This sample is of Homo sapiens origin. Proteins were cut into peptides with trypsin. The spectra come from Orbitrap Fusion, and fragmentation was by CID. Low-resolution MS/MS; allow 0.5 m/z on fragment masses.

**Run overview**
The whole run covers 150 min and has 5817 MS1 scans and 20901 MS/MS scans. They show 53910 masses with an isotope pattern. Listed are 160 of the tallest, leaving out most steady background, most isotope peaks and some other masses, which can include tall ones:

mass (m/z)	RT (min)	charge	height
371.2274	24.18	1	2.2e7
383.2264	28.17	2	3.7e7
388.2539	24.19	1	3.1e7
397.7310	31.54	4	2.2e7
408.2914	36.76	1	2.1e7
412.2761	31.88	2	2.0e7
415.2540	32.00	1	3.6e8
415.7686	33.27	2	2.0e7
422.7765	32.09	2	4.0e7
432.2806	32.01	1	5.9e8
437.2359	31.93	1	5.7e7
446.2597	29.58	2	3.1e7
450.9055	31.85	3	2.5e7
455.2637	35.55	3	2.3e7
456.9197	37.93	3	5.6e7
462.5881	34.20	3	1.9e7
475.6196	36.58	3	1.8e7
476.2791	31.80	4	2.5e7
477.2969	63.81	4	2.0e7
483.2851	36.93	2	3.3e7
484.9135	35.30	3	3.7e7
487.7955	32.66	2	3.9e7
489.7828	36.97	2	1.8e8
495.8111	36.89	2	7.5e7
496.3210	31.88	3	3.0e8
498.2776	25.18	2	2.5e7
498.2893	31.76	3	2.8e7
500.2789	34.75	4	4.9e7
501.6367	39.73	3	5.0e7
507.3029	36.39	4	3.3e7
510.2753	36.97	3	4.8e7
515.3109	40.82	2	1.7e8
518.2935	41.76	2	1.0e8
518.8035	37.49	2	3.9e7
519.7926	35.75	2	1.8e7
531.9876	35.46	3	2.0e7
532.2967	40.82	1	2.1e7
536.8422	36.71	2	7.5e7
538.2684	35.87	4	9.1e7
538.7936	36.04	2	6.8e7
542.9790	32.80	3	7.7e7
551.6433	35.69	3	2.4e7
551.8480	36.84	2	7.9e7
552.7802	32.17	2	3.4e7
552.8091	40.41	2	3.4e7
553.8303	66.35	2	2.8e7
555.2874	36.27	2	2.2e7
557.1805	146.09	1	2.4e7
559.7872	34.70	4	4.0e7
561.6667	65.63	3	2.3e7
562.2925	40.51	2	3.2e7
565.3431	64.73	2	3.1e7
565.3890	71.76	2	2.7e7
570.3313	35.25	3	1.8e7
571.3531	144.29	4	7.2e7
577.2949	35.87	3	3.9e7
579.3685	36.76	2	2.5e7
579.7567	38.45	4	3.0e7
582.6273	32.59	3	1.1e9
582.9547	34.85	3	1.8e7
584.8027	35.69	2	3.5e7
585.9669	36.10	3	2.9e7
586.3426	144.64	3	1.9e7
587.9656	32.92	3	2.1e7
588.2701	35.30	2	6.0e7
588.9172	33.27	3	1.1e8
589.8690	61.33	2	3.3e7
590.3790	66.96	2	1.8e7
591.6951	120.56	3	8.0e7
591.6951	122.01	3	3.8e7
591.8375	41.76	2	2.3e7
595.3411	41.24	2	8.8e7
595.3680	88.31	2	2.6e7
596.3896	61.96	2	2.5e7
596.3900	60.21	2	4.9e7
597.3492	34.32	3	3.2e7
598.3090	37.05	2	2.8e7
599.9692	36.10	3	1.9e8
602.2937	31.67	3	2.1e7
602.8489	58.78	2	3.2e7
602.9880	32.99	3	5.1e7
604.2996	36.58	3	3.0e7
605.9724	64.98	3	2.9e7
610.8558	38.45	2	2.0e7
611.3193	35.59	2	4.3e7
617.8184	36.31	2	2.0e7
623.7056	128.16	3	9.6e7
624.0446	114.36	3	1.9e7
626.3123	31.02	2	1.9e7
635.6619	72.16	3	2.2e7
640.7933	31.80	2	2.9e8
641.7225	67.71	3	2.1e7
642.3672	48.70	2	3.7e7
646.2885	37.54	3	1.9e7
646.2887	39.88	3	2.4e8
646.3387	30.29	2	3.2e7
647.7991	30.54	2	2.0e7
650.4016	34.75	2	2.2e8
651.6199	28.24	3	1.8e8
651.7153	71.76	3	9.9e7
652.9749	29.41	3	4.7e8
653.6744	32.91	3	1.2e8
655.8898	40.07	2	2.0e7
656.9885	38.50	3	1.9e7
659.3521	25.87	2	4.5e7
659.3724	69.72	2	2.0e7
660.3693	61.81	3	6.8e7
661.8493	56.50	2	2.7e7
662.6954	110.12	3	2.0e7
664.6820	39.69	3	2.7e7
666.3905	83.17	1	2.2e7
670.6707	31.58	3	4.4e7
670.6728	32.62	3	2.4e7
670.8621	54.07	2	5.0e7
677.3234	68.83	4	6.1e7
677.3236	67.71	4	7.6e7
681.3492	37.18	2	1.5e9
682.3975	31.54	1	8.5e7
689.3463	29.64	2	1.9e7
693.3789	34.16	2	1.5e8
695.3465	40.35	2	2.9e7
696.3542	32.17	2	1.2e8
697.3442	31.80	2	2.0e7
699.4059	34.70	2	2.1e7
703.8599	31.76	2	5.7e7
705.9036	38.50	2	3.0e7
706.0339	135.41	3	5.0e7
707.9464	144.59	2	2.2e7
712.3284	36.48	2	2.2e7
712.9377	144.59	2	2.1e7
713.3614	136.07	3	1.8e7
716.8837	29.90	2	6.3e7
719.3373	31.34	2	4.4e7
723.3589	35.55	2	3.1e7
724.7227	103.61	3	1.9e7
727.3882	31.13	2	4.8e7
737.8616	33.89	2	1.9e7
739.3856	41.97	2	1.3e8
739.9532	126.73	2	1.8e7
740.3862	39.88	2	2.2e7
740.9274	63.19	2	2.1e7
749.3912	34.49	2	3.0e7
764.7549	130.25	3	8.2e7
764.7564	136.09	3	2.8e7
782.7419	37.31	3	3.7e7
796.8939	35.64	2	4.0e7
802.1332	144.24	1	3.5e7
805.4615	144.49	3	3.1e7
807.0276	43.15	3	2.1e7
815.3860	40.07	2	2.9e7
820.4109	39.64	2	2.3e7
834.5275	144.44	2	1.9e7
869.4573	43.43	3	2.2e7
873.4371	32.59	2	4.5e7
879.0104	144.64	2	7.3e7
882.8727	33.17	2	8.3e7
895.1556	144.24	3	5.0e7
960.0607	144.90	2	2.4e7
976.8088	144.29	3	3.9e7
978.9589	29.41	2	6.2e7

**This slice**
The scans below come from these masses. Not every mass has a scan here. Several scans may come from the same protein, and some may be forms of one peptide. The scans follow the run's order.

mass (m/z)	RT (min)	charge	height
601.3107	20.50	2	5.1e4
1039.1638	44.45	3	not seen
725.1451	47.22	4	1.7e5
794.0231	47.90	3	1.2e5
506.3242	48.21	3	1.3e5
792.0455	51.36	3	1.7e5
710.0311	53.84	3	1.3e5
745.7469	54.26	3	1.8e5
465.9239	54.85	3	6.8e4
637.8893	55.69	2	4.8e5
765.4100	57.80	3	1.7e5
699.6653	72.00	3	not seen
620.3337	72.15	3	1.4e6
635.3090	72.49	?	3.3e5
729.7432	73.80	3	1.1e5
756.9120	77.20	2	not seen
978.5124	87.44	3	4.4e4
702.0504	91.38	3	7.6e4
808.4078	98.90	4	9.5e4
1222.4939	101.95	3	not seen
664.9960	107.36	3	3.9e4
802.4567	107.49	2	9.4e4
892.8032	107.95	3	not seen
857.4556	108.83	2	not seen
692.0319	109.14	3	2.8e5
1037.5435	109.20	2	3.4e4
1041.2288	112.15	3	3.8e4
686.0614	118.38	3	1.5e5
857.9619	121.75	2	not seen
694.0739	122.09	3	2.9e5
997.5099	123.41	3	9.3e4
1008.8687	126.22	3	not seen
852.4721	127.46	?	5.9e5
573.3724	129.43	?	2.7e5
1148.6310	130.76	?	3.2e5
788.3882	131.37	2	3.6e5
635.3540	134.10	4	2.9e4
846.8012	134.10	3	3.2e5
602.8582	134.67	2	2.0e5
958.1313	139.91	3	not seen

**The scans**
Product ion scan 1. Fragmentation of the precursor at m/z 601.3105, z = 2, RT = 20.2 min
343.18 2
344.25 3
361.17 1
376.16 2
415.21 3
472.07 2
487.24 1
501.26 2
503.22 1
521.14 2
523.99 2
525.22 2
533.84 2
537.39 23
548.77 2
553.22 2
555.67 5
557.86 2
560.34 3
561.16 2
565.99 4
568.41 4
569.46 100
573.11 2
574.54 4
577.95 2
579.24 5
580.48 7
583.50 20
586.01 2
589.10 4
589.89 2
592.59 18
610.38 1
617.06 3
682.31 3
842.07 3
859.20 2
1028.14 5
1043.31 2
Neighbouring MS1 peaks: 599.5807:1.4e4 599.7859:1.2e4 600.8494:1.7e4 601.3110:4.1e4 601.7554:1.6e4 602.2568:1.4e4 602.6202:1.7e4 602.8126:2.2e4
Peaks accounted for: -
Leading candidate: unknown

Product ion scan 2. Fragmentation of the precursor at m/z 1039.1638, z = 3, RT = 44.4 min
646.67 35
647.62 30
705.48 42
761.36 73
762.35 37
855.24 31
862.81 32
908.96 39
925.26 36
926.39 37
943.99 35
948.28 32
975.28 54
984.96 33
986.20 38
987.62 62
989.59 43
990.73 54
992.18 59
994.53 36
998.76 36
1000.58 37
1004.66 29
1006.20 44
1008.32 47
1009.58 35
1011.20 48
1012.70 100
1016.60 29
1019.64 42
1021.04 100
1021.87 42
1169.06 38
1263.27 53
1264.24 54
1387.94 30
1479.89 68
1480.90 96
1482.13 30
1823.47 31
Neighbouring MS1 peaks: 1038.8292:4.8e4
Peaks accounted for:
* 926.39 = y13^2
* 761.36 = b5
* 1019.64 = b16^2 or b7
* 762.35 = b5 isotope
Leading candidate: (tmt)-LSSEDEEEDEAEDDQSEASGK(tmt)K(tmt) isolated at M+1
P(correct): 70%
Other candidates: something else 30%
Source protein: Neuroguidin (NGDN, Q8NEJ9), if the peptide is right

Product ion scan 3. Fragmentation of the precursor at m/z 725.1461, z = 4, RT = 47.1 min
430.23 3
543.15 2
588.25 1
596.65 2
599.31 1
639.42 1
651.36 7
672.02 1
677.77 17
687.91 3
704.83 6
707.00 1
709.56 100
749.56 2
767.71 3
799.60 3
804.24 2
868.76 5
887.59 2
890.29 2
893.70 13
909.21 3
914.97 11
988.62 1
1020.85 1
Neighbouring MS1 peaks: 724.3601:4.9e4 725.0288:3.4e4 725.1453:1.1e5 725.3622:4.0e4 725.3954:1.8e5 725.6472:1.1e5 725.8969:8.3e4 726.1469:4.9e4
Peaks accounted for:
* 799.60 = y9^2
* 430.23 = b2 +(tmt)-SL
* 543.15 = b6^2
* 893.70 = b10^2
* 677.77 = b12^3 +QD
* 749.56 = b14^3 +SE
Leading candidate: (tmt)-SLAK(tmt)PETDK(tmt)EQDSEM(ox)EK(tmt)
P(correct): 98%
Source protein: Nuclear autoantigenic sperm protein (NASP, P49321)

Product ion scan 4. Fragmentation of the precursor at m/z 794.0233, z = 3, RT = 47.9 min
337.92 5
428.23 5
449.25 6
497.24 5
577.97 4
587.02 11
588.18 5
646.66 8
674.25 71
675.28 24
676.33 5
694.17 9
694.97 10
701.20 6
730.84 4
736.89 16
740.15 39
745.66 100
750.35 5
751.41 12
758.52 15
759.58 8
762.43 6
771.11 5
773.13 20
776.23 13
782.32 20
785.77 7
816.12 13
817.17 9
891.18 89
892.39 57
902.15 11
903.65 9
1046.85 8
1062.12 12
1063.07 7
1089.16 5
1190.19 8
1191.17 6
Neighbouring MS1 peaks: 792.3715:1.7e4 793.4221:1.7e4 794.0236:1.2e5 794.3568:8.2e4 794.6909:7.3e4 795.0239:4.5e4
Peaks accounted for:
* 674.25 = y6
* 902.15 = y8 +ID
* 1062.12 = y9 +C(cam)
* 646.66 = y11^2 +TQ
* 745.66 = y13^2 +PT
* 891.18 = b6
* 1089.16 = b8 +PT
* 740.15 = b11^2 +TQC(cam)
* 771.11 = y7-18
* 785.77 = y14-18^2
* 675.28 = y6 isotope
* 1063.07 = y9 isotope
Leading candidate: (tmt)-GTEC(cam)DVPTTQC(cam)IDPQC(cam)GGR
P(correct): 90%
Source protein: Teneurin-3 (TENM3, Q9P273)

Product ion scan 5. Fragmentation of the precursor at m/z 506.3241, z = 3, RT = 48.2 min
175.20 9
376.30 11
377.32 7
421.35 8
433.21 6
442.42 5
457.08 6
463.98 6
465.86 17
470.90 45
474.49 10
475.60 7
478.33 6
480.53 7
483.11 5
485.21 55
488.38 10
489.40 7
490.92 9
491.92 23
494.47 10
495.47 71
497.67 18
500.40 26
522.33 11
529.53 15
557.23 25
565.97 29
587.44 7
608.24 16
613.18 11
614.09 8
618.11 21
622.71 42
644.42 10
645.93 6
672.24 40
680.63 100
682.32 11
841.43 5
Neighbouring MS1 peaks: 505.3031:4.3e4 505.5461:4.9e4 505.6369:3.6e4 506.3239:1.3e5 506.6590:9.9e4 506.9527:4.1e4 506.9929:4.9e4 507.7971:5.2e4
Peaks accounted for:
* 175.20 = y1 +R
* 474.49 = y4 +SLV
* 465.86 = b4^2
* 522.33 = b5^2 +I
* 565.97 = b6^2 +S
* 622.71 = b7^2 +L
* 672.24 = b8^2 +V
* 500.40 = precursor-18^3
Leading candidate: (tmt)-NK(tmt)TQISLVR
P(correct): 95%
Source protein: DNA-directed RNA polymerase II subunit RPB2 (POLR2B, P30876)

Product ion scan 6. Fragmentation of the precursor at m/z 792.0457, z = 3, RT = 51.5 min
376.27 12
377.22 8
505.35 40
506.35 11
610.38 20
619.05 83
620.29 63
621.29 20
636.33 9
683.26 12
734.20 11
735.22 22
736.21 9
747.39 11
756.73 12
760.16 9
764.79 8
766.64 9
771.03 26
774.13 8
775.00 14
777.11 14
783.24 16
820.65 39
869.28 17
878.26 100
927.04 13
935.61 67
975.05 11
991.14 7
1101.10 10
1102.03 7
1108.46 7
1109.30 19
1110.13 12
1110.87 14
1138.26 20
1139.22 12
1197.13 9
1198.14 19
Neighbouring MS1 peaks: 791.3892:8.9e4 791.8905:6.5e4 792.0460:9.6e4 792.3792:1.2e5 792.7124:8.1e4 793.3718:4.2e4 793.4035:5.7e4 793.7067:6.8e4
Peaks accounted for:
* 376.27 = y1 +K(tmt)
* 505.35 = y2 +E
* 734.20 = y4 +ND
* 735.22 = b4
* 619.05 = b8^2
* 747.39 = b10^2 +EQ
* 935.61 = b13^2 +FND
* 820.65 = y11^2 or b11^2
* 878.26 = y12^2 or b12^2
* 736.21 = b4 isotope
Leading candidate: (tmt)-FQ(deam)NDRTEDEQFNDEK(tmt)
P(correct): 75%
Other candidates: (tmt)-FQN(deam)DRTEDEQFNDEK(tmt) 15%
Source protein: Calcium-binding protein 39 (CAB39, Q9Y376)

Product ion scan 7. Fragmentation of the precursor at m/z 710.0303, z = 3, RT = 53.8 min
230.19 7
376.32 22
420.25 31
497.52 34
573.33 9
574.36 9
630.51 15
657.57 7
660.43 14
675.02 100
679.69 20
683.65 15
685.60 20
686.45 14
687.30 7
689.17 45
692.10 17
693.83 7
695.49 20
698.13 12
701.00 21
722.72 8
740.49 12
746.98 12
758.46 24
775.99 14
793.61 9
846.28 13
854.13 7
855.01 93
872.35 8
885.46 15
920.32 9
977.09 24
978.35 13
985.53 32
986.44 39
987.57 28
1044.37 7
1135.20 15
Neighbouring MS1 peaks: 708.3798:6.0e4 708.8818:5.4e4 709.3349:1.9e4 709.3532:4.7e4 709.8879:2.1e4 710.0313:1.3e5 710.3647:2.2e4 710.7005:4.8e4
Peaks accounted for:
* 420.25 = y3 +MNR
* 497.52 = y6^2 +K(tmt)TD
* 885.46 = y13^2
* 573.33 = b3 +(tmt)-ETI
* 746.98 = b9^2
* 855.01 = b11^2 +TD
* 920.32 = b12^2 +M
Leading candidate: (tmt)-ETILC(cam)SSDK(tmt)TDMNR
P(correct): 99%
Source protein: Calsyntenin-1 (CLSTN1, O94985)

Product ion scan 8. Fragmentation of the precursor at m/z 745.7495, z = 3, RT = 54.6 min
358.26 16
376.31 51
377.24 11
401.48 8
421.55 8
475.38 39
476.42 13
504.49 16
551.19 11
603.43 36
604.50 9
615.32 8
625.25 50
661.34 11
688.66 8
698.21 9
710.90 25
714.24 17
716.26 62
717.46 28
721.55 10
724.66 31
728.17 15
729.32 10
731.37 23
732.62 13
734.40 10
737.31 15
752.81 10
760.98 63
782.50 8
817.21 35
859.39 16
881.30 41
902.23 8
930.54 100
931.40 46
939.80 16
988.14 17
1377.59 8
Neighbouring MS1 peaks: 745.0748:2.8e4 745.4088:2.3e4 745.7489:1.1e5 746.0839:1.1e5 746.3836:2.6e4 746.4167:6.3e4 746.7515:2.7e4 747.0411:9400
Peaks accounted for:
* 376.31 = y1 +K(tmt)
* 475.38 = y2 +V
* 603.43 = y3 +Q
* 731.37 = y4 +Q
* 551.19 = y7^2 +LQQ
* 939.80 = y14^2
* 358.26 = b1 +(tmt)-Q
* 615.32 = b3 +PC(cam)
* 716.26 = b4 +T
* 504.49 = b7^2 +PPP
* 625.25 = b9^2 +QL
* 752.81 = b11^2 +QQ
* 817.21 = b12^2 +Q
* 881.30 = b13^2 +Q
* 930.54 = b14^2 +V
* 377.24 = y1 isotope
* 476.42 = y2 isotope
* 604.50 = y3 isotope
Leading candidate: (tmt)-QPC(cam)TPPPQLQQQQVK(tmt)
P(correct): 99%
Source protein: Cornifin-B (SPRR1B, P22528)

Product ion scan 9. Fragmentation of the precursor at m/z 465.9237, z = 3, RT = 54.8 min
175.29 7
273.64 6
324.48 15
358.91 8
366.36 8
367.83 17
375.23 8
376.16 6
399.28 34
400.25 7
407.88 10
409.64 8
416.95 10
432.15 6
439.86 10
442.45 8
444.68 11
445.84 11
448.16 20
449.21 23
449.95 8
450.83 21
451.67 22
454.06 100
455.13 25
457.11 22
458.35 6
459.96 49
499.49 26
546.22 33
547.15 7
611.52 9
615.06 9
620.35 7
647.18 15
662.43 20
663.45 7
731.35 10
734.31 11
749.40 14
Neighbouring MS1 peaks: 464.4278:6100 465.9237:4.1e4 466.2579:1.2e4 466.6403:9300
Peaks accounted for:
* 175.29 = y1 +R
* 399.28 = y3 +SH
* 546.22 = y4 +F
* 273.64 = y4^2
* 647.18 = y5 +T
* 324.48 = y5^2
* 734.31 = y6 +S
* 367.83 = y6^2
* 449.21 = y7^2 +Y
* 442.45 = b2 +(tmt)-LV
* 662.43 = b4 +GY
* 749.40 = b5 +S
* 375.23 = b5^2
* 611.52 = b9^2
* 731.35 = b5-18
* 366.36 = b5-18^2
* 416.95 = b6-18^2
* 499.49 = b7^2 or b3
* 459.96 = precursor-18^3
* 400.25 = y3 isotope
* 547.15 = y4 isotope
* 663.45 = b4 isotope
Leading candidate: (tmt)-LVGYSTFSHR
P(correct): 99%
Source protein: Mitochondrial intermediate peptidase (MIPEP, Q99797)

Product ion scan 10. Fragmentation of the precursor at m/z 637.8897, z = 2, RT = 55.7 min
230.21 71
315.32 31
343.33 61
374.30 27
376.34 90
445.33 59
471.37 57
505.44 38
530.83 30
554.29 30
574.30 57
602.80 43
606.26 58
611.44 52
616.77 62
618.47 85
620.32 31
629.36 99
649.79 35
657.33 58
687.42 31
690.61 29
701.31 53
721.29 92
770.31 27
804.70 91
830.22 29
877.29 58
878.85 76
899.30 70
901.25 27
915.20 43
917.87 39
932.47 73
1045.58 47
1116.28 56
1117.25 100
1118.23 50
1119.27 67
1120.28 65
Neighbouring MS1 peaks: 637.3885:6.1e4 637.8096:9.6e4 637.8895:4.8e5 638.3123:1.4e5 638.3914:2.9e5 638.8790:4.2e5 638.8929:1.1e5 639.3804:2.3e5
Peaks accounted for:
* 376.34 = y1 +K(tmt)
* 505.44 = y2 +E
* 618.47 = y3 +L
* 374.30 = y4^2 +E
* 804.70 = y5 +G
* 932.47 = y6 +Q
* 343.33 = b1 +(tmt)-I
* 471.37 = b2 +Q
* 657.33 = b4 +GE
* 770.31 = b5 +L
* 315.32 = a1
* 629.36 = precursor-18^2
Leading candidate: (tmt)-IQGELEK(tmt)
P(correct): 50%
Other candidates: (tmt)-LQGELEK(tmt) 50%
Source protein: SH3 domain-binding protein 5 (SH3BP5, O60239) (or a close relative)

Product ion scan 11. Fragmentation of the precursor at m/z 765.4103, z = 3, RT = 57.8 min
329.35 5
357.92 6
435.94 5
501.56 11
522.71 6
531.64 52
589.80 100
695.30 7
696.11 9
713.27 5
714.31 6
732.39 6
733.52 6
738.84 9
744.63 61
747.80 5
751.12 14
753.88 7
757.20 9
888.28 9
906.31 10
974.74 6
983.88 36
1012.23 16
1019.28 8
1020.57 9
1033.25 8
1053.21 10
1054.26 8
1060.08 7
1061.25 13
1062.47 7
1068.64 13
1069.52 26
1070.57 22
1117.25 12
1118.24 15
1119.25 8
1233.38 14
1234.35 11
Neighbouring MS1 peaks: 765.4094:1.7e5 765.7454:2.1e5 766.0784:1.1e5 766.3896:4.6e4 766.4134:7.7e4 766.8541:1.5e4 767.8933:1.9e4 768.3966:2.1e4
Peaks accounted for:
* 1061.25 = y10
* 531.64 = y10^2
* 695.30 = y13^2 +LVD
* 738.84 = y14^2 +S
* 983.88 = y19^2
* 732.39 = b5
* 906.31 = b7 +SS
* 1019.28 = b8 +L
* 1118.24 = b9 +V
* 1233.38 = b10 +D
* 1012.23 = b18^2
* 757.20 = y7-17
* 714.31 = b5-18
* 888.28 = b7-18
* 1119.25 = b9 isotope
* 1234.35 = b10 isotope
Leading candidate: (tmt)-VSQSTSSLVDTSVSATSRPR
P(correct): 90%
Source protein: Patatin-like phospholipase domain-containing protein 6 (PNPLA6, Q8IY17)

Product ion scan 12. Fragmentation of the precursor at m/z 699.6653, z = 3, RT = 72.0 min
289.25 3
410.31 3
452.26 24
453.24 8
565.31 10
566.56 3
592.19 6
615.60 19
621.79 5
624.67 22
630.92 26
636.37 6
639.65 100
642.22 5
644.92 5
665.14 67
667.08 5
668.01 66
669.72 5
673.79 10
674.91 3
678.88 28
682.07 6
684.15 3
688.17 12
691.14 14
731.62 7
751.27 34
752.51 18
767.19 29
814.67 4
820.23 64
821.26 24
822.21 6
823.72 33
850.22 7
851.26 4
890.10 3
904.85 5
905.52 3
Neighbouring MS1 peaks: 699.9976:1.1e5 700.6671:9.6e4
Peaks accounted for:
* 452.26 = y3 +YNR
* 565.31 = y4 +L
* 636.37 = y5 +A
* 751.27 = y6 +D
* 850.22 = y7 +V
* 639.65 = y11^2
* 592.19 = b3 +(tmt)-SC(cam)D
* 691.14 = b4 +V
* 820.23 = b5 +E
* 624.67 = b9^2
* 673.79 = b10^2 +V
* 767.19 = b12^2 +DA
* 823.72 = b13^2 +L
* 904.85 = b14^2 +Y
* 453.24 = y3 isotope
* 821.26 = b5 isotope
* 851.26 = y7 isotope
Leading candidate: (tmt)-SC(cam)DVEPNDTVDALYNR
P(correct): 99%
Source protein: Mitochondrial 10-formyltetrahydrofolate dehydrogenase (ALDH1L2, Q3SY69)

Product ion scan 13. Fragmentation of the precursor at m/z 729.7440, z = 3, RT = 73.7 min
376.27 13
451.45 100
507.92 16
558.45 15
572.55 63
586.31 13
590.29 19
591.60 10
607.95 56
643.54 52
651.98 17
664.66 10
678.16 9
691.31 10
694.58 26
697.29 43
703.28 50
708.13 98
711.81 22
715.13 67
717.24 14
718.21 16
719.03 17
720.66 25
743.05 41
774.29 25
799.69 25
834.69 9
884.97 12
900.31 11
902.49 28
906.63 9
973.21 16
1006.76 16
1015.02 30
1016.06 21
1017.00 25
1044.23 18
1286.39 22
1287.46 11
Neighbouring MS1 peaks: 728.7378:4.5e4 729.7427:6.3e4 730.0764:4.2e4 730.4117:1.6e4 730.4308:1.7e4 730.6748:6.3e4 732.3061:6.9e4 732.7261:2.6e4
Peaks accounted for:
* 590.29 = y5
* 703.28 = y6 +L
* 774.29 = y7 +A
* 902.49 = y8 +Q
* 1286.39 = y12
* 507.92 = b5^2
* 572.55 = b6^2 +E
* 607.95 = b7^2 +A
* 643.54 = b8^2 +A
* 743.05 = b10^2 +QA
* 799.69 = b11^2 +L
* 451.45 = b4^2 or y8^2
* 1287.46 = y12 isotope
Leading candidate: (tmt)-K(tmt)AQDLEAAQALAQSER
P(correct): 99%
Source protein: Unconventional myosin-Vb (MYO5B, Q9ULV0)

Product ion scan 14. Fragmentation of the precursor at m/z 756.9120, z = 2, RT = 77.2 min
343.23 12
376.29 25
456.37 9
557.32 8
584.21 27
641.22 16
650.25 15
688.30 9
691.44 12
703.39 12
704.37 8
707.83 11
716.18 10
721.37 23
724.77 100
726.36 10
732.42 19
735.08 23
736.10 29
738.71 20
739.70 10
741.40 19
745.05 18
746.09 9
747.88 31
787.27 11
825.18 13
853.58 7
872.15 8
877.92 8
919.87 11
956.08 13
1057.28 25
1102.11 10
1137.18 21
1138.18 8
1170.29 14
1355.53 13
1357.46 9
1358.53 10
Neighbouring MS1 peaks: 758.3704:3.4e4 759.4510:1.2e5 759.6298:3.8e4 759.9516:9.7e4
Peaks accounted for:
* 376.29 = y1 +K(tmt)
* 825.18 = y5
* 956.08 = y6 +M
* 1057.28 = y7 +T
* 1170.29 = y8 +L
* 343.23 = b1 +(tmt)-L
* 456.37 = b2 +L
* 557.32 = b3 +T
* 688.30 = b4 +M
* 1137.18 = b8
* 747.88 = precursor-18^2
* 1138.18 = b8 isotope
Leading candidate: (tmt)-LLTMSC(cam)SDK(tmt)
P(correct): 99%
Source protein: Double-stranded RNA-specific editase 1 (ADARB1, P78563)

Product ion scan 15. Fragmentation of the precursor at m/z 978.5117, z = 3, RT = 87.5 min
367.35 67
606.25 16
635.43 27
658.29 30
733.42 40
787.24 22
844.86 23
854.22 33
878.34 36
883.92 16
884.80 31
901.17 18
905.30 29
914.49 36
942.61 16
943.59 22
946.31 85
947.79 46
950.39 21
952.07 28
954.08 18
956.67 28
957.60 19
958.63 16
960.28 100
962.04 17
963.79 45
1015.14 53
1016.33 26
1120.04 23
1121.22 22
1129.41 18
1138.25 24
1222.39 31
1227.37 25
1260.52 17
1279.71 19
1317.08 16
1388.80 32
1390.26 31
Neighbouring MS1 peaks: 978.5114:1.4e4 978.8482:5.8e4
Peaks accounted for:
* 733.42 = y2 +K(tmt)K(tmt)
* 367.35 = y2^2
* 905.30 = y4 +GN(deam)
* 1222.39 = y7 +TSE
* 854.22 = y11^2
* 960.28 = y13^2 +PD
* 1138.25 = y17^2
* 1260.52 = y19^2 +ED
* 1317.08 = y20^2 +I
* 878.34 = y20^3
* 658.29 = b4
* 787.24 = b5 +E
* 901.17 = b7 +GG
* 1227.37 = b10 +NPD
* 950.39 = b16^2
* 1279.71 = b20^2
* 844.86 = y11-18^2
* 1129.41 = y17-18^2
* 1015.14 = b17^2 or b8
Leading candidate: (tmt)-AIEDEGGNPDEIEITSEGN(deam)K(tmt)K(tmt)
P(correct): 99%
Source protein: Scaffold attachment factor B1 (SAFB, Q15424)

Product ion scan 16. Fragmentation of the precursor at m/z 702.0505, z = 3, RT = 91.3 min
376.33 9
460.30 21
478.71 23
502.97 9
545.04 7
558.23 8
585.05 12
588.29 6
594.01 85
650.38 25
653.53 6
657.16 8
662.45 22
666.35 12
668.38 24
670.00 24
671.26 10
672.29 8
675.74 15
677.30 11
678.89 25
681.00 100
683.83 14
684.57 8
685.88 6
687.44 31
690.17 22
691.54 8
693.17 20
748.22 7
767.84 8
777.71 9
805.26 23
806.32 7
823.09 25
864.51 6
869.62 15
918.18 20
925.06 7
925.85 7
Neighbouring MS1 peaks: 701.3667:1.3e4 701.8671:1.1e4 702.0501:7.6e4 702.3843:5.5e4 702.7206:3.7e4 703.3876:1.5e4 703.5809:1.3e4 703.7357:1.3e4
Peaks accounted for:
* 460.30 = y4
* 588.29 = y5 +Q
* 748.22 = y6 +C(cam)
* 805.26 = y7 +G
* 594.01 = b9^2
* 650.38 = b10^2 +L
* 678.89 = b11^2 +G
* 823.09 = b13^2 +C(cam)Q
* 666.35 = b4-17
* 585.05 = b9-18^2
* 670.00 = b11-18^2
* 869.62 = a6
* 806.32 = y7 isotope
Leading candidate: (tmt)-RLLALTSSDLGC(cam)QPSRT
P(correct): 90%
Source protein: Transmembrane protein 192 (TMEM192, Q8IY95)

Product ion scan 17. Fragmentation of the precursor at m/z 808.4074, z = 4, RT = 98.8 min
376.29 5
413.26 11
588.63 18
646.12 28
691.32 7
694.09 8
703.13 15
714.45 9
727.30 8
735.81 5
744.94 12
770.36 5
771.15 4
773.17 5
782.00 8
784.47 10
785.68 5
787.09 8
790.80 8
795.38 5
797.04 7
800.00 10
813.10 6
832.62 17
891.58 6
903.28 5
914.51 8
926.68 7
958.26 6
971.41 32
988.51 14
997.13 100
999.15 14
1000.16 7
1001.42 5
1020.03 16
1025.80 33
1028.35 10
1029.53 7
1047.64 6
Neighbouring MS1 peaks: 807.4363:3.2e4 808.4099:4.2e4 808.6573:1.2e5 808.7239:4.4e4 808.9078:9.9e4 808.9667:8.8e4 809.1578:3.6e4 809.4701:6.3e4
Peaks accounted for:
* 691.32 = y5
* 727.30 = y12^2
* 832.62 = y15^2 +GPG
* 971.41 = y17^2 +NY
* 1028.35 = y18^2 +D
* 588.63 = b6^2
* 646.12 = b7^2 +D
* 703.13 = b8^2 +N
* 784.47 = b9^2 +Y
* 813.10 = b10^2 +G
* 744.94 = b16^3
Leading candidate: (tmt)-EK(tmt)ETNDDNYGPGPSLRPPNVAC(cam)WR
P(correct): 90%
Source protein: Protein PRRC2C (PRRC2C, Q9Y520)

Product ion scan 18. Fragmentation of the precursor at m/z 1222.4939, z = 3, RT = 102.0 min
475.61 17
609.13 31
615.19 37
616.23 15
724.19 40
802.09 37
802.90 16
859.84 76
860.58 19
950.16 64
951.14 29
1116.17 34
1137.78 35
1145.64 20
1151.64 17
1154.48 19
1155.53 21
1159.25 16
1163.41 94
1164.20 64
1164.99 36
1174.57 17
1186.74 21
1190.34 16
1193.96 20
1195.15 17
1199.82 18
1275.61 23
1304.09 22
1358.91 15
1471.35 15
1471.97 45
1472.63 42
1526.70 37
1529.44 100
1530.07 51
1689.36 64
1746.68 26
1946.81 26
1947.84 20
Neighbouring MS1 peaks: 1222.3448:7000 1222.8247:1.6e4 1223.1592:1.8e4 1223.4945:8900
Peaks accounted for:
* 609.13 = y5
* 724.19 = y6 +D
* 1116.17 = y10
* 1163.41 = y20^2
* 1358.91 = y25^2
* 615.19 = b4
* 475.61 = b7^2 +GYD
* 802.09 = b14^2
* 859.84 = b15^2 +D
* 1193.96 = b21^2
* 1275.61 = b22^2 +Y
* 1304.09 = b23^2 +G
* 1471.97 = b26^2 +YGN(deam)
* 1529.44 = b27^2 +D
* 616.23 = b4 isotope
Leading candidate: (tmt)-RGGDGYDGGYGGFDDYGGYNNYGYGN(deam)DGFDDR
P(correct): 90%
Source protein: Heterogeneous nuclear ribonucleoprotein H3 (HNRNPH3, P31942)

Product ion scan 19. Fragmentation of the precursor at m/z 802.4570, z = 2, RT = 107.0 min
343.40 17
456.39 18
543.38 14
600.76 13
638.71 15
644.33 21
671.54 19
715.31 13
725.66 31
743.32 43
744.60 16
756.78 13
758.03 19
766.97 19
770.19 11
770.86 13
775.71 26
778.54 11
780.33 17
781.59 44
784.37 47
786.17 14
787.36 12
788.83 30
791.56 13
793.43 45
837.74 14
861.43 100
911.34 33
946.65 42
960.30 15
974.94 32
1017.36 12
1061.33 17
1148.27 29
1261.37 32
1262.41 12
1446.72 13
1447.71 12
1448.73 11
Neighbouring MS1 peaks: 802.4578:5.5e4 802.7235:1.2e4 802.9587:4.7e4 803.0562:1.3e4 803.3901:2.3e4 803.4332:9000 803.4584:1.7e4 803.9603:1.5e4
Peaks accounted for:
* 861.43 = y8
* 960.30 = y9 +V
* 1061.33 = y10 +T
* 1148.27 = y11 +S
* 1261.37 = y12 +L
* 456.39 = b2 +(tmt)-LL
* 543.38 = b3 +S
* 644.33 = b4 +T
* 743.32 = b5 +V
* 911.34 = b7 +PA
* 715.31 = a5
* 793.43 = precursor-18^2
* 1262.41 = y12 isotope
Leading candidate: (tmt)-LLSTVPAASSC(cam)LR
P(correct): 99%
Source protein: Probable E3 ubiquitin-protein ligase HECTD4 (HECTD4, Q9Y4D8)

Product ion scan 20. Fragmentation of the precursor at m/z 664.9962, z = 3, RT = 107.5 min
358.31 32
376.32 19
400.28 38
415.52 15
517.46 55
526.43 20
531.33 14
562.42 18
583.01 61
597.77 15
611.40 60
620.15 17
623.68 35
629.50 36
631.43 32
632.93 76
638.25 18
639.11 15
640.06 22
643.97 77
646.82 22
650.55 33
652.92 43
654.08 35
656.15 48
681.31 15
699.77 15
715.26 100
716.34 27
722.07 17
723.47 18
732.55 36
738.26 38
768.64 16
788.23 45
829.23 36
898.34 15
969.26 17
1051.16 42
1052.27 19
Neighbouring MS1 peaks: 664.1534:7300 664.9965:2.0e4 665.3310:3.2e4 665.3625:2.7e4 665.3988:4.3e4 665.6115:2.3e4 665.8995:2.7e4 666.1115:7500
Peaks accounted for:
* 400.28 = y3 +PQR
* 531.33 = y4 +M
* 715.26 = y6 +PS
* 358.31 = y6^2
* 829.23 = y7 +N
* 415.52 = y7^2
* 738.26 = b4
* 526.43 = b7^2 +PSE
* 583.01 = b8^2 +I
* 640.06 = b9^2 +N
* 716.34 = y6 isotope
Leading candidate: (tmt)-MYVDPSEINPSMPQR
P(correct): 99%
Source protein: 1-phosphatidylinositol 4,5-bisphosphate phosphodiesterase gamma-2 (PLCG2, P16885)

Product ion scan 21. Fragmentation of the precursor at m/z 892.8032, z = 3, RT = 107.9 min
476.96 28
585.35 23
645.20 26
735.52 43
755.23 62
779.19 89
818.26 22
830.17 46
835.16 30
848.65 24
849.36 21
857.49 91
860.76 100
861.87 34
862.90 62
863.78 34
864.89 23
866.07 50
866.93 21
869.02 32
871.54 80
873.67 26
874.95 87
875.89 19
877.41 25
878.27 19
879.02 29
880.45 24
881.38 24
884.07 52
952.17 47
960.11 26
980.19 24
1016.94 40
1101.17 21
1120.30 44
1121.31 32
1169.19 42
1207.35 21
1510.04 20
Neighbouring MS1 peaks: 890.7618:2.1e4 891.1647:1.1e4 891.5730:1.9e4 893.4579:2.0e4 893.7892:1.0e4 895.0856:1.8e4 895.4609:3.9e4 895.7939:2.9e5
Peaks accounted for:
* 645.20 = y5
* 952.17 = y8 +PPL
* 476.96 = y8^2
* 1120.30 = y10 +PA
* 1207.35 = y11 +S
* 735.52 = b13^2
* 779.19 = b14^2 +S
* 862.90 = b16^2 +PA
* 960.11 = b18^2 +PP
* 1016.94 = b19^2 +L
* 818.26 = b15-18^2
* 1121.31 = y10 isotope
Leading candidate: (tmt)-RGSFPLAAAGPSQSPAPPLPEEDR
P(correct): 60%
Other candidates: something else 40%
Source protein: Polyisoprenoid diphosphate/phosphate phosphohydrolase PLPP6 (PLPP6, Q8IY26), if the peptide is right

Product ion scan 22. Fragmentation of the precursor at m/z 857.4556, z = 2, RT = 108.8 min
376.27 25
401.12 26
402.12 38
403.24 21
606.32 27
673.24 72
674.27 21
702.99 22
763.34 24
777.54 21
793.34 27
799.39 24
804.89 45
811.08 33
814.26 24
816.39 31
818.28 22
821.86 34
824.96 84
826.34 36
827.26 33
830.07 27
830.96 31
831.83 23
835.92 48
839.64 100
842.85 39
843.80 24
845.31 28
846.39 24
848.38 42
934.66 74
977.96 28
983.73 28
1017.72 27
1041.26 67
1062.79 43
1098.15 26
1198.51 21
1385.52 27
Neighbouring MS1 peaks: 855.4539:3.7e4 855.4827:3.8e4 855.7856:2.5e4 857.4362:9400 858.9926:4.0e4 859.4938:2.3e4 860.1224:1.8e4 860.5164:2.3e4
Peaks accounted for:
* 673.24 = y5
* 1385.52 = y13
* 1041.26 = b9
* 799.39 = a7
* 848.38 = precursor-18^2
* 674.27 = y5 isotope
Leading candidate: (tmt)-VAGEGLAVDYTFSR
P(correct): 60%
Other candidates: something else 40%
Source protein: AP-3 complex subunit beta-2 (AP3B2, Q13367), if the peptide is right

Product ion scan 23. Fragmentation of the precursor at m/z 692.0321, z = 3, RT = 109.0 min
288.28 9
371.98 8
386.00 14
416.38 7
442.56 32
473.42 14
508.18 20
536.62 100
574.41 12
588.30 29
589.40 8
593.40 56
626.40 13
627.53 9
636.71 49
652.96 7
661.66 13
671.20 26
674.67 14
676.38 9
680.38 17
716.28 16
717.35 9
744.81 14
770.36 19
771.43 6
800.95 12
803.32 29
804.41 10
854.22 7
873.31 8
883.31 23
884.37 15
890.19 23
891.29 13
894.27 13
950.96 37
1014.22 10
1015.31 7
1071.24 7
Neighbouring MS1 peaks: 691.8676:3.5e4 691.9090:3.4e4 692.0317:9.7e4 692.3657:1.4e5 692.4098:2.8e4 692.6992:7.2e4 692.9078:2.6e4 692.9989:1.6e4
Peaks accounted for:
* 288.28 = y2 +LR
* 416.38 = y3 +Q
* 473.42 = y4 +G
* 588.30 = y5 +N(deam)
* 716.28 = y6 +Q
* 803.32 = y7 +S
* 890.19 = y8 +S
* 652.96 = y12^2
* 574.41 = b3 +(tmt)-TEN
* 671.20 = b4 +P
* 770.36 = b5 +V
* 883.31 = b6 +I
* 536.62 = b8^2 +MG
* 636.71 = b10^2 +LS
* 894.27 = b15^2
* 950.96 = b16^2 +L
* 873.31 = y8-17
* 589.40 = y5 isotope
* 717.35 = y6 isotope
* 771.43 = b5 isotope
* 804.41 = y7 isotope
* 884.37 = b6 isotope
* 891.29 = y8 isotope
Leading candidate: (tmt)-TENPVIMGLSSQN(deam)GQLR
P(correct): 95%
Source protein: Probable ATP-dependent RNA helicase DDX6 (DDX6, P26196)

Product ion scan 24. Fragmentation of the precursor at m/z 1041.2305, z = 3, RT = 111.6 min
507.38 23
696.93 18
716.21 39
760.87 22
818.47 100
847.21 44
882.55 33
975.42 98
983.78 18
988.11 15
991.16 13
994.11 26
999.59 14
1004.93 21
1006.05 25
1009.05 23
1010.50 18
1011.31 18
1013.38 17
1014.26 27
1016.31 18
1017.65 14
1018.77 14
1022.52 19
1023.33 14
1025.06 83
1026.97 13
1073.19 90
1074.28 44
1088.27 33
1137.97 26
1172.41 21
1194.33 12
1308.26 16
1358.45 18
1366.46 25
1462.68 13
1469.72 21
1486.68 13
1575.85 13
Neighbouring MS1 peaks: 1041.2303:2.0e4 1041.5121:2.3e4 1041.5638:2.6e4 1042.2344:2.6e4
Peaks accounted for:
* 847.21 = y5
* 1172.41 = y8 +VPE
* 1358.45 = y10 +GE
* 1486.68 = y11 +Q
* 1014.26 = y16^2
* 696.93 = b11^2
* 760.87 = b12^2 +Q
* 818.47 = b13^2 +N(deam)
* 882.55 = b14^2 +Q
* 975.42 = b16^2 +GE
* 1025.06 = b17^2 +V
* 1137.97 = b19^2 +PE
* 1308.26 = b22^2 +PQD
* 1016.31 = b17-17^2 or b17-18^2
* 1073.19 = b18^2 or y7
Leading candidate: (tmt)-VLRPQVTAVAQQN(deam)QGEVPEPQDMK(tmt)
P(correct): 85%
Other candidates: something else 15%
Source protein: Cytoplasmic dynein 1 heavy chain 1 (DYNC1H1, Q14204)

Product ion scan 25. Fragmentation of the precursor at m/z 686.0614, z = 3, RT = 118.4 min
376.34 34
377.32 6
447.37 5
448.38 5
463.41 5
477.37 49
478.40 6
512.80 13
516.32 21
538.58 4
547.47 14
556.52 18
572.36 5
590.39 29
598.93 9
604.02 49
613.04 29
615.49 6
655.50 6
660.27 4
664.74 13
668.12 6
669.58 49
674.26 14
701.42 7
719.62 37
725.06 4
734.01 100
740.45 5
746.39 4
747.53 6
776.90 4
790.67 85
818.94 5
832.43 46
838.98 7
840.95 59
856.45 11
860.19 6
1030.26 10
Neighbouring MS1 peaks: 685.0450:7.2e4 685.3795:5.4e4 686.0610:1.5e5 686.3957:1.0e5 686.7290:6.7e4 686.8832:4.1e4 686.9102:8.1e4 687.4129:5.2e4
Peaks accounted for:
* 376.34 = y1 +K(tmt)
* 477.37 = y2 +T
* 590.39 = y3 +L
* 719.62 = y4 +E
* 832.43 = y5 +L
* 674.26 = y10^2
* 538.58 = y12^3 +HQ
* 512.80 = b7^2
* 556.52 = b8^2 +S
* 613.04 = b9^2 +L
* 669.58 = b10^2 +L
* 734.01 = b11^2 +E
* 790.67 = b12^2 +L
* 840.95 = b13^2 +T
* 701.42 = y4-18
* 547.47 = b8-18^2
* 604.02 = b9-18^2
* 725.06 = b11-18^2
* 377.32 = y1 isotope
* 478.40 = y2 isotope
Leading candidate: (tmt)-TLHQGEESLLELTK(tmt)
P(correct): 99%
Source protein: Probable E3 ubiquitin-protein ligase HECTD4 (HECTD4, Q9Y4D8)

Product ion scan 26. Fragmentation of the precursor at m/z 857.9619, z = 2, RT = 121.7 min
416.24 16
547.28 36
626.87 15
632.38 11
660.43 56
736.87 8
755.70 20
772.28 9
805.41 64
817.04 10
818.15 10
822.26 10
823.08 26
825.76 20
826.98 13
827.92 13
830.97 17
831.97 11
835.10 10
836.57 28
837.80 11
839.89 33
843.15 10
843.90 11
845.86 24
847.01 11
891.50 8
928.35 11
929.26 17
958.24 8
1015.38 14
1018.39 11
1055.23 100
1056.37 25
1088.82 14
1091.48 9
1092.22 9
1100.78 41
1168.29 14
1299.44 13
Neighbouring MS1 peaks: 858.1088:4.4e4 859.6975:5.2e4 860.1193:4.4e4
Peaks accounted for:
* 958.24 = y9
* 1055.23 = y10 +P
* 1168.29 = y11 +L
* 1299.44 = y12 +M
* 416.24 = b1 +(tmt)-W
* 547.28 = b2 +M
* 660.43 = b3 +L
* 632.38 = a3
* 1056.37 = y10 isotope
Leading candidate: (tmt)-WMLPPQGAISETR
P(correct): 90%
Source protein: D-glutamate cyclase, mitochondrial (DGLUCY, Q7Z3D6)

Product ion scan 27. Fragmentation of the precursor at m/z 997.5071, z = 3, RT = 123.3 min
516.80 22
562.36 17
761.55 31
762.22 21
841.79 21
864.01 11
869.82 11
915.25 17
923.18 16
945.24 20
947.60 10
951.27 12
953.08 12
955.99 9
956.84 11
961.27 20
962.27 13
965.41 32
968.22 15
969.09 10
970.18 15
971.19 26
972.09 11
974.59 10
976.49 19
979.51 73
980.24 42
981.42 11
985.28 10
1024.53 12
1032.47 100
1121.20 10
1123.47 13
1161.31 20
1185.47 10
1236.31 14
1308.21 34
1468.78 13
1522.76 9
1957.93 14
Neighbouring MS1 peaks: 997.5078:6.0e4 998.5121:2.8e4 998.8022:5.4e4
Peaks accounted for:
* 864.01 = y5
* 1032.47 = y7 +PA
* 516.80 = y7^2
* 1161.31 = y8 +E
* 923.18 = b6
* 1123.47 = b8 +AE
* 562.36 = b8^2
* 1236.31 = b9 +I
* 1522.76 = b12 +TNA
* 761.55 = b12^2
* 841.79 = b13^2 +C(cam)
* 915.25 = b14^2 +F
* 979.51 = b15^2 +E
* 1121.20 = b18^2 +PAN
* 1185.47 = b19^2 +Q
* 971.19 = b15-17^2 or b15-18^2
* 1308.21 = b21^2 or y9
Leading candidate: (tmt)-HEQLSVAEITNAC(cam)FEPANQM(ox)VK(tmt)
P(correct): 90%
Source protein: Tubulin alpha-1B chain (TUBA1B, P68363) (or a close relative)

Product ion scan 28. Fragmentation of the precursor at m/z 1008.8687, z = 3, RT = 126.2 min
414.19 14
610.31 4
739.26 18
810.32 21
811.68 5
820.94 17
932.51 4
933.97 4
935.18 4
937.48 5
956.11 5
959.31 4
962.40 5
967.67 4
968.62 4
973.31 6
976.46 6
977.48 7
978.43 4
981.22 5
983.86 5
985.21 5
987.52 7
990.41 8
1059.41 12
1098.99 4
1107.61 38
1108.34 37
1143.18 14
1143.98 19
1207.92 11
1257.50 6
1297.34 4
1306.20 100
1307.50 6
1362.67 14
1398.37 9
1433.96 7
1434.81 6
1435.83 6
Peaks accounted for:
* 820.94 = y16^2
* 933.97 = y18^2 +PE
* 962.40 = y19^2 +G
* 1107.61 = y22^2 +PPP
* 1143.98 = y23^2 +A
* 1207.92 = y24^2 +E
* 1306.20 = y26^2 +PV
* 1362.67 = y27^2 +L
* 414.19 = b2 +(tmt)-AL
* 610.31 = b4 +PV
* 739.26 = b5 +E
* 810.32 = b6 +A
* 1398.37 = y13-17
* 1098.99 = y22-18^2
* 976.46 = a8
* 1059.41 = y21^2 or b20^2
Leading candidate: (tmt)-ALPVEAPPPGPEGAPSAPRPVPGAC(cam)FTR
P(correct): 90%
Source protein: Protein adenylyltransferase SelO, mitochondrial (SELENOO, Q9BVL4)

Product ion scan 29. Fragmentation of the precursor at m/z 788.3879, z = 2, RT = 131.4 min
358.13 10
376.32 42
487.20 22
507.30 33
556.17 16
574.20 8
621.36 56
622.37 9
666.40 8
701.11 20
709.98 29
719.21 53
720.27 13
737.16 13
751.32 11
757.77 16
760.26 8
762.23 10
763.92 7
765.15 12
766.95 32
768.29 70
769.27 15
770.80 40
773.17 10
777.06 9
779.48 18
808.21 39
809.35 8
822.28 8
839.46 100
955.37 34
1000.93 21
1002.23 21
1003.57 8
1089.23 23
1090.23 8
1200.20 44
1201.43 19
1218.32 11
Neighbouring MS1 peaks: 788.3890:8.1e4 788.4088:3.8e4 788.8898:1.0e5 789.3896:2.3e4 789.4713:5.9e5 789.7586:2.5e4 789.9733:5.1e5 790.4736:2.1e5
Peaks accounted for:
* 808.21 = y7
* 955.37 = y8 +F
* 621.36 = b3 +(tmt)-YID
* 768.29 = b4 +F
* 358.13 = y3-17
* 751.32 = b4-17
* 779.48 = precursor-18^2
* 622.37 = b3 isotope
* 769.27 = b4 isotope
* 809.35 = y7 isotope
Leading candidate: (tmt)-YIDFC(cam)ESGLSR
P(correct): 65%
Other candidates: (tmt)-DTEHSRNSSASR 5%; something else 30%
Source protein: Corticotropin-releasing factor-binding protein (CRHBP, P24387), if the peptide is right

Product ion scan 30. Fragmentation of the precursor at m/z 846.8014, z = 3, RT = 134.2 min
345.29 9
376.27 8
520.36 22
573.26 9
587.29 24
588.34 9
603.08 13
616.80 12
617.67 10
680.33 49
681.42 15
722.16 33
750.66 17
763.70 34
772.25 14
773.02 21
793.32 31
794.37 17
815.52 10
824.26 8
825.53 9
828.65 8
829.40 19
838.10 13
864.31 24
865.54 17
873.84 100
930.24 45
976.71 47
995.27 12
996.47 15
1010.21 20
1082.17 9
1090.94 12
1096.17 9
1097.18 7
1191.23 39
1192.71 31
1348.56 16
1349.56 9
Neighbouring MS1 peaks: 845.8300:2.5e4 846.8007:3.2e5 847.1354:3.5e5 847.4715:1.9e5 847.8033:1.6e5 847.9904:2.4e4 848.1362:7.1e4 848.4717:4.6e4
Peaks accounted for:
* 376.27 = y1 +K(tmt)
* 520.36 = y3 +GS
* 680.33 = y4 +C(cam)
* 793.32 = y5 +L
* 864.31 = y6 +A
* 995.27 = y7 +M
* 976.71 = y14^2
* 1090.94 = y16^2 +LD
* 587.29 = b3 +(tmt)-ELD
* 573.26 = b6^2 +K(tmt)SN
* 616.80 = b7^2 +S
* 722.16 = b9^2 +PL
* 772.25 = b10^2 +T
* 838.10 = b11^2 +M
* 873.84 = b12^2 +A
* 930.24 = b13^2 +L
* 1010.21 = b14^2 +C(cam)
* 1082.17 = b16^2 +GS
* 763.70 = b10-18^2
* 829.40 = b11-17^2 or b11-18^2
* 588.34 = b3 isotope
* 681.42 = y4 isotope
* 794.37 = y5 isotope
Leading candidate: (tmt)-ELDK(tmt)SNSPLTMALC(cam)GSK(tmt)
P(correct): 99%
Source protein: DNA-directed RNA polymerase III subunit RPC1 (POLR3A, O14802)

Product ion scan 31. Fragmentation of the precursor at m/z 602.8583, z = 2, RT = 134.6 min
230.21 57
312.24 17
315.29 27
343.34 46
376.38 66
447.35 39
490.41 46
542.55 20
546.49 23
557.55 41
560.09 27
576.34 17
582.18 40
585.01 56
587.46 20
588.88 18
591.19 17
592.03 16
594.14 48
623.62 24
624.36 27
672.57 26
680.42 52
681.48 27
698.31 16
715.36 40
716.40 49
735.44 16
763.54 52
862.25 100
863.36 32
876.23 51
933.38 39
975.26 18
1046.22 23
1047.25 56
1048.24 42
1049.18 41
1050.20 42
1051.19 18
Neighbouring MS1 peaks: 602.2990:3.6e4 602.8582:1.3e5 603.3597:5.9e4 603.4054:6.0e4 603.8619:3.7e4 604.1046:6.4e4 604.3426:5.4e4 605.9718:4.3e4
Peaks accounted for:
* 715.36 = y6
* 862.25 = y7 +F
* 343.34 = b1 +(tmt)-I
* 490.41 = b2 +F
* 763.54 = b4 +LC(cam)
* 933.38 = b6 +LG
* 312.24 = y3-17
* 698.31 = y6-17
* 315.29 = a1
* 735.44 = a4
* 594.14 = precursor-18^2
* 863.36 = y7 isotope
Leading candidate: (tmt)-IFLC(cam)LGPR
P(correct): 98%
Source protein: Solute carrier family 12 member 9 (SLC12A9, Q9BXP2)

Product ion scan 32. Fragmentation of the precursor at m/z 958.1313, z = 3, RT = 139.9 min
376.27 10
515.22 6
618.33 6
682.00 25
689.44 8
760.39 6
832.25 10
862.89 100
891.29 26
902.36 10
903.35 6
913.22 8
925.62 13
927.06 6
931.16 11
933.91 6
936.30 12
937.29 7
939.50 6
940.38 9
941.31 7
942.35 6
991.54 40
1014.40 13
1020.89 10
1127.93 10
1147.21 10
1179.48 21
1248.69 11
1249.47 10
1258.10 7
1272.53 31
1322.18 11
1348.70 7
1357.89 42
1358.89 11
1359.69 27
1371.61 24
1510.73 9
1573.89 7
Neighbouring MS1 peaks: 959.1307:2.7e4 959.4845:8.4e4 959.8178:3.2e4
Peaks accounted for:
* 376.27 = y1 +K(tmt)
* 618.33 = y3 +LE
* 689.44 = y4 +A
* 760.39 = y5 +A
* 891.29 = y6 +M
* 1020.89 = y16^2
* 1179.48 = y19^2 +GME
* 1272.53 = y21^2 +GE
* 515.22 = b3 +(tmt)-VGE
* 832.25 = b6 +GME
* 1147.21 = b9 +EGE
* 1510.73 = b12 +FSE
* 933.91 = b15^2 +ARE
* 991.54 = b16^2 +D
* 1127.93 = b19^2 +MAA
* 1248.69 = b21^2 +LE
* 682.00 = y10^2 or b11-18^2
Leading candidate: (tmt)-VGEGMEEGEFSEAREDMAALEK(tmt)
P(correct): 99%
Source protein: Tubulin alpha-1B chain (TUBA1B, P68363) (or a close relative)

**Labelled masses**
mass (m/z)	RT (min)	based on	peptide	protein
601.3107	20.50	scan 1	no label	-
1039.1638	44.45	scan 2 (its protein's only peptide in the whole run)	(tmt)-LSSEDEEEDEAEDDQSEASGK(tmt)K(tmt) isolated at M+1 (uncertain)	NGDN, if the peptide is right (rests on one peptide)
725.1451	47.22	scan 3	(tmt)-SLAK(tmt)PETDK(tmt)EQDSEM(ox)EK(tmt)	NASP
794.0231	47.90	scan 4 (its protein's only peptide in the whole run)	(tmt)-GTEC(cam)DVPTTQC(cam)IDPQC(cam)GGR	TENM3 (rests on one peptide)
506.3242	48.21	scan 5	(tmt)-NK(tmt)TQISLVR	POLR2B
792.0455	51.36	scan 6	(tmt)-FQ(deam)NDRTEDEQFNDEK(tmt) (site uncertain)	CAB39
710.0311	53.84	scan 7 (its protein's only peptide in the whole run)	(tmt)-ETILC(cam)SSDK(tmt)TDMNR	CLSTN1 (rests on one peptide)
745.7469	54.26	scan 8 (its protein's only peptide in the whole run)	(tmt)-QPC(cam)TPPPQLQQQQVK(tmt)	SPRR1B (rests on one peptide)
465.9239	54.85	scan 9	(tmt)-LVGYSTFSHR	MIPEP
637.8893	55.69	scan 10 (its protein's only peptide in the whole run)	(tmt)-IQGELEK(tmt) (I or L uncertain)	SH3BP5 (or a close relative) (rests on one peptide)
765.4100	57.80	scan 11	(tmt)-VSQSTSSLVDTSVSATSRPR	PNPLA6
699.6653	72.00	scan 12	(tmt)-SC(cam)DVEPNDTVDALYNR	ALDH1L2
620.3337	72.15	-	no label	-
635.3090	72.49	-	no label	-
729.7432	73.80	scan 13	(tmt)-K(tmt)AQDLEAAQALAQSER	MYO5B
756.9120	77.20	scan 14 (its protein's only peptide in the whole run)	(tmt)-LLTMSC(cam)SDK(tmt)	ADARB1 (rests on one peptide)
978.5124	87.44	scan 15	(tmt)-AIEDEGGNPDEIEITSEGN(deam)K(tmt)K(tmt)	SAFB
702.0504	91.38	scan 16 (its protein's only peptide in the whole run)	(tmt)-RLLALTSSDLGC(cam)QPSRT	TMEM192 (rests on one peptide)
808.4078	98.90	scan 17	(tmt)-EK(tmt)ETNDDNYGPGPSLRPPNVAC(cam)WR	PRRC2C
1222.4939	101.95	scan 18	(tmt)-RGGDGYDGGYGGFDDYGGYNNYGYGN(deam)DGFDDR	HNRNPH3
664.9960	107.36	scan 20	(tmt)-MYVDPSEINPSMPQR	PLCG2
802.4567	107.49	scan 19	(tmt)-LLSTVPAASSC(cam)LR	HECTD4
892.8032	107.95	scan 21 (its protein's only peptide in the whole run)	(tmt)-RGSFPLAAAGPSQSPAPPLPEEDR (uncertain)	PLPP6, if the peptide is right (rests on one peptide)
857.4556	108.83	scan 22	(tmt)-VAGEGLAVDYTFSR (uncertain)	AP3B2, if the peptide is right
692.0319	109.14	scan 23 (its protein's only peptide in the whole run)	(tmt)-TENPVIMGLSSQN(deam)GQLR	DDX6 (rests on one peptide)
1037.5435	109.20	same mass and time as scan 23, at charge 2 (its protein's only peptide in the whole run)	(tmt)-TENPVIMGLSSQN(deam)GQLR	DDX6 (rests on one peptide)
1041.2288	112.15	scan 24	(tmt)-VLRPQVTAVAQQN(deam)QGEVPEPQDMK(tmt)	DYNC1H1
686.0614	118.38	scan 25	(tmt)-TLHQGEESLLELTK(tmt)	HECTD4
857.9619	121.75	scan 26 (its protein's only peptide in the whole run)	(tmt)-WMLPPQGAISETR	DGLUCY (rests on one peptide)
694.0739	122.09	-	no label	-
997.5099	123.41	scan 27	(tmt)-HEQLSVAEITNAC(cam)FEPANQM(ox)VK(tmt)	TUBA1B (or a close relative)
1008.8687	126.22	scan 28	(tmt)-ALPVEAPPPGPEGAPSAPRPVPGAC(cam)FTR	SELENOO
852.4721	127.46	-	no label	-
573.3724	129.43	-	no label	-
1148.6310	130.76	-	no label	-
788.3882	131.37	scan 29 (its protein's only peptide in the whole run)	(tmt)-YIDFC(cam)ESGLSR (uncertain)	CRHBP, if the peptide is right (rests on one peptide)
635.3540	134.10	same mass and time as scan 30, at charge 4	(tmt)-ELDK(tmt)SNSPLTMALC(cam)GSK(tmt)	POLR3A
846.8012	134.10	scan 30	(tmt)-ELDK(tmt)SNSPLTMALC(cam)GSK(tmt)	POLR3A
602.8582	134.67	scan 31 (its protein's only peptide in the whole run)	(tmt)-IFLC(cam)LGPR	SLC12A9 (rests on one peptide)
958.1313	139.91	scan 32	(tmt)-VGEGMEEGEFSEAREDMAALEK(tmt)	TUBA1B (or a close relative)

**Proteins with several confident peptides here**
- Scans 19 and 25: 2 peptides of Probable E3 ubiquitin-protein ligase HECTD4 (HECTD4, Q9Y4D8). These scans cover residues 436-448 and 2543-2556 of its 3996 residues.
- Scans 27 and 32: 2 peptides of Tubulin alpha-1B chain (TUBA1B, P68363). These scans cover residues 283-304 and 409-430 of its 451 residues. Each could also come from a close relative.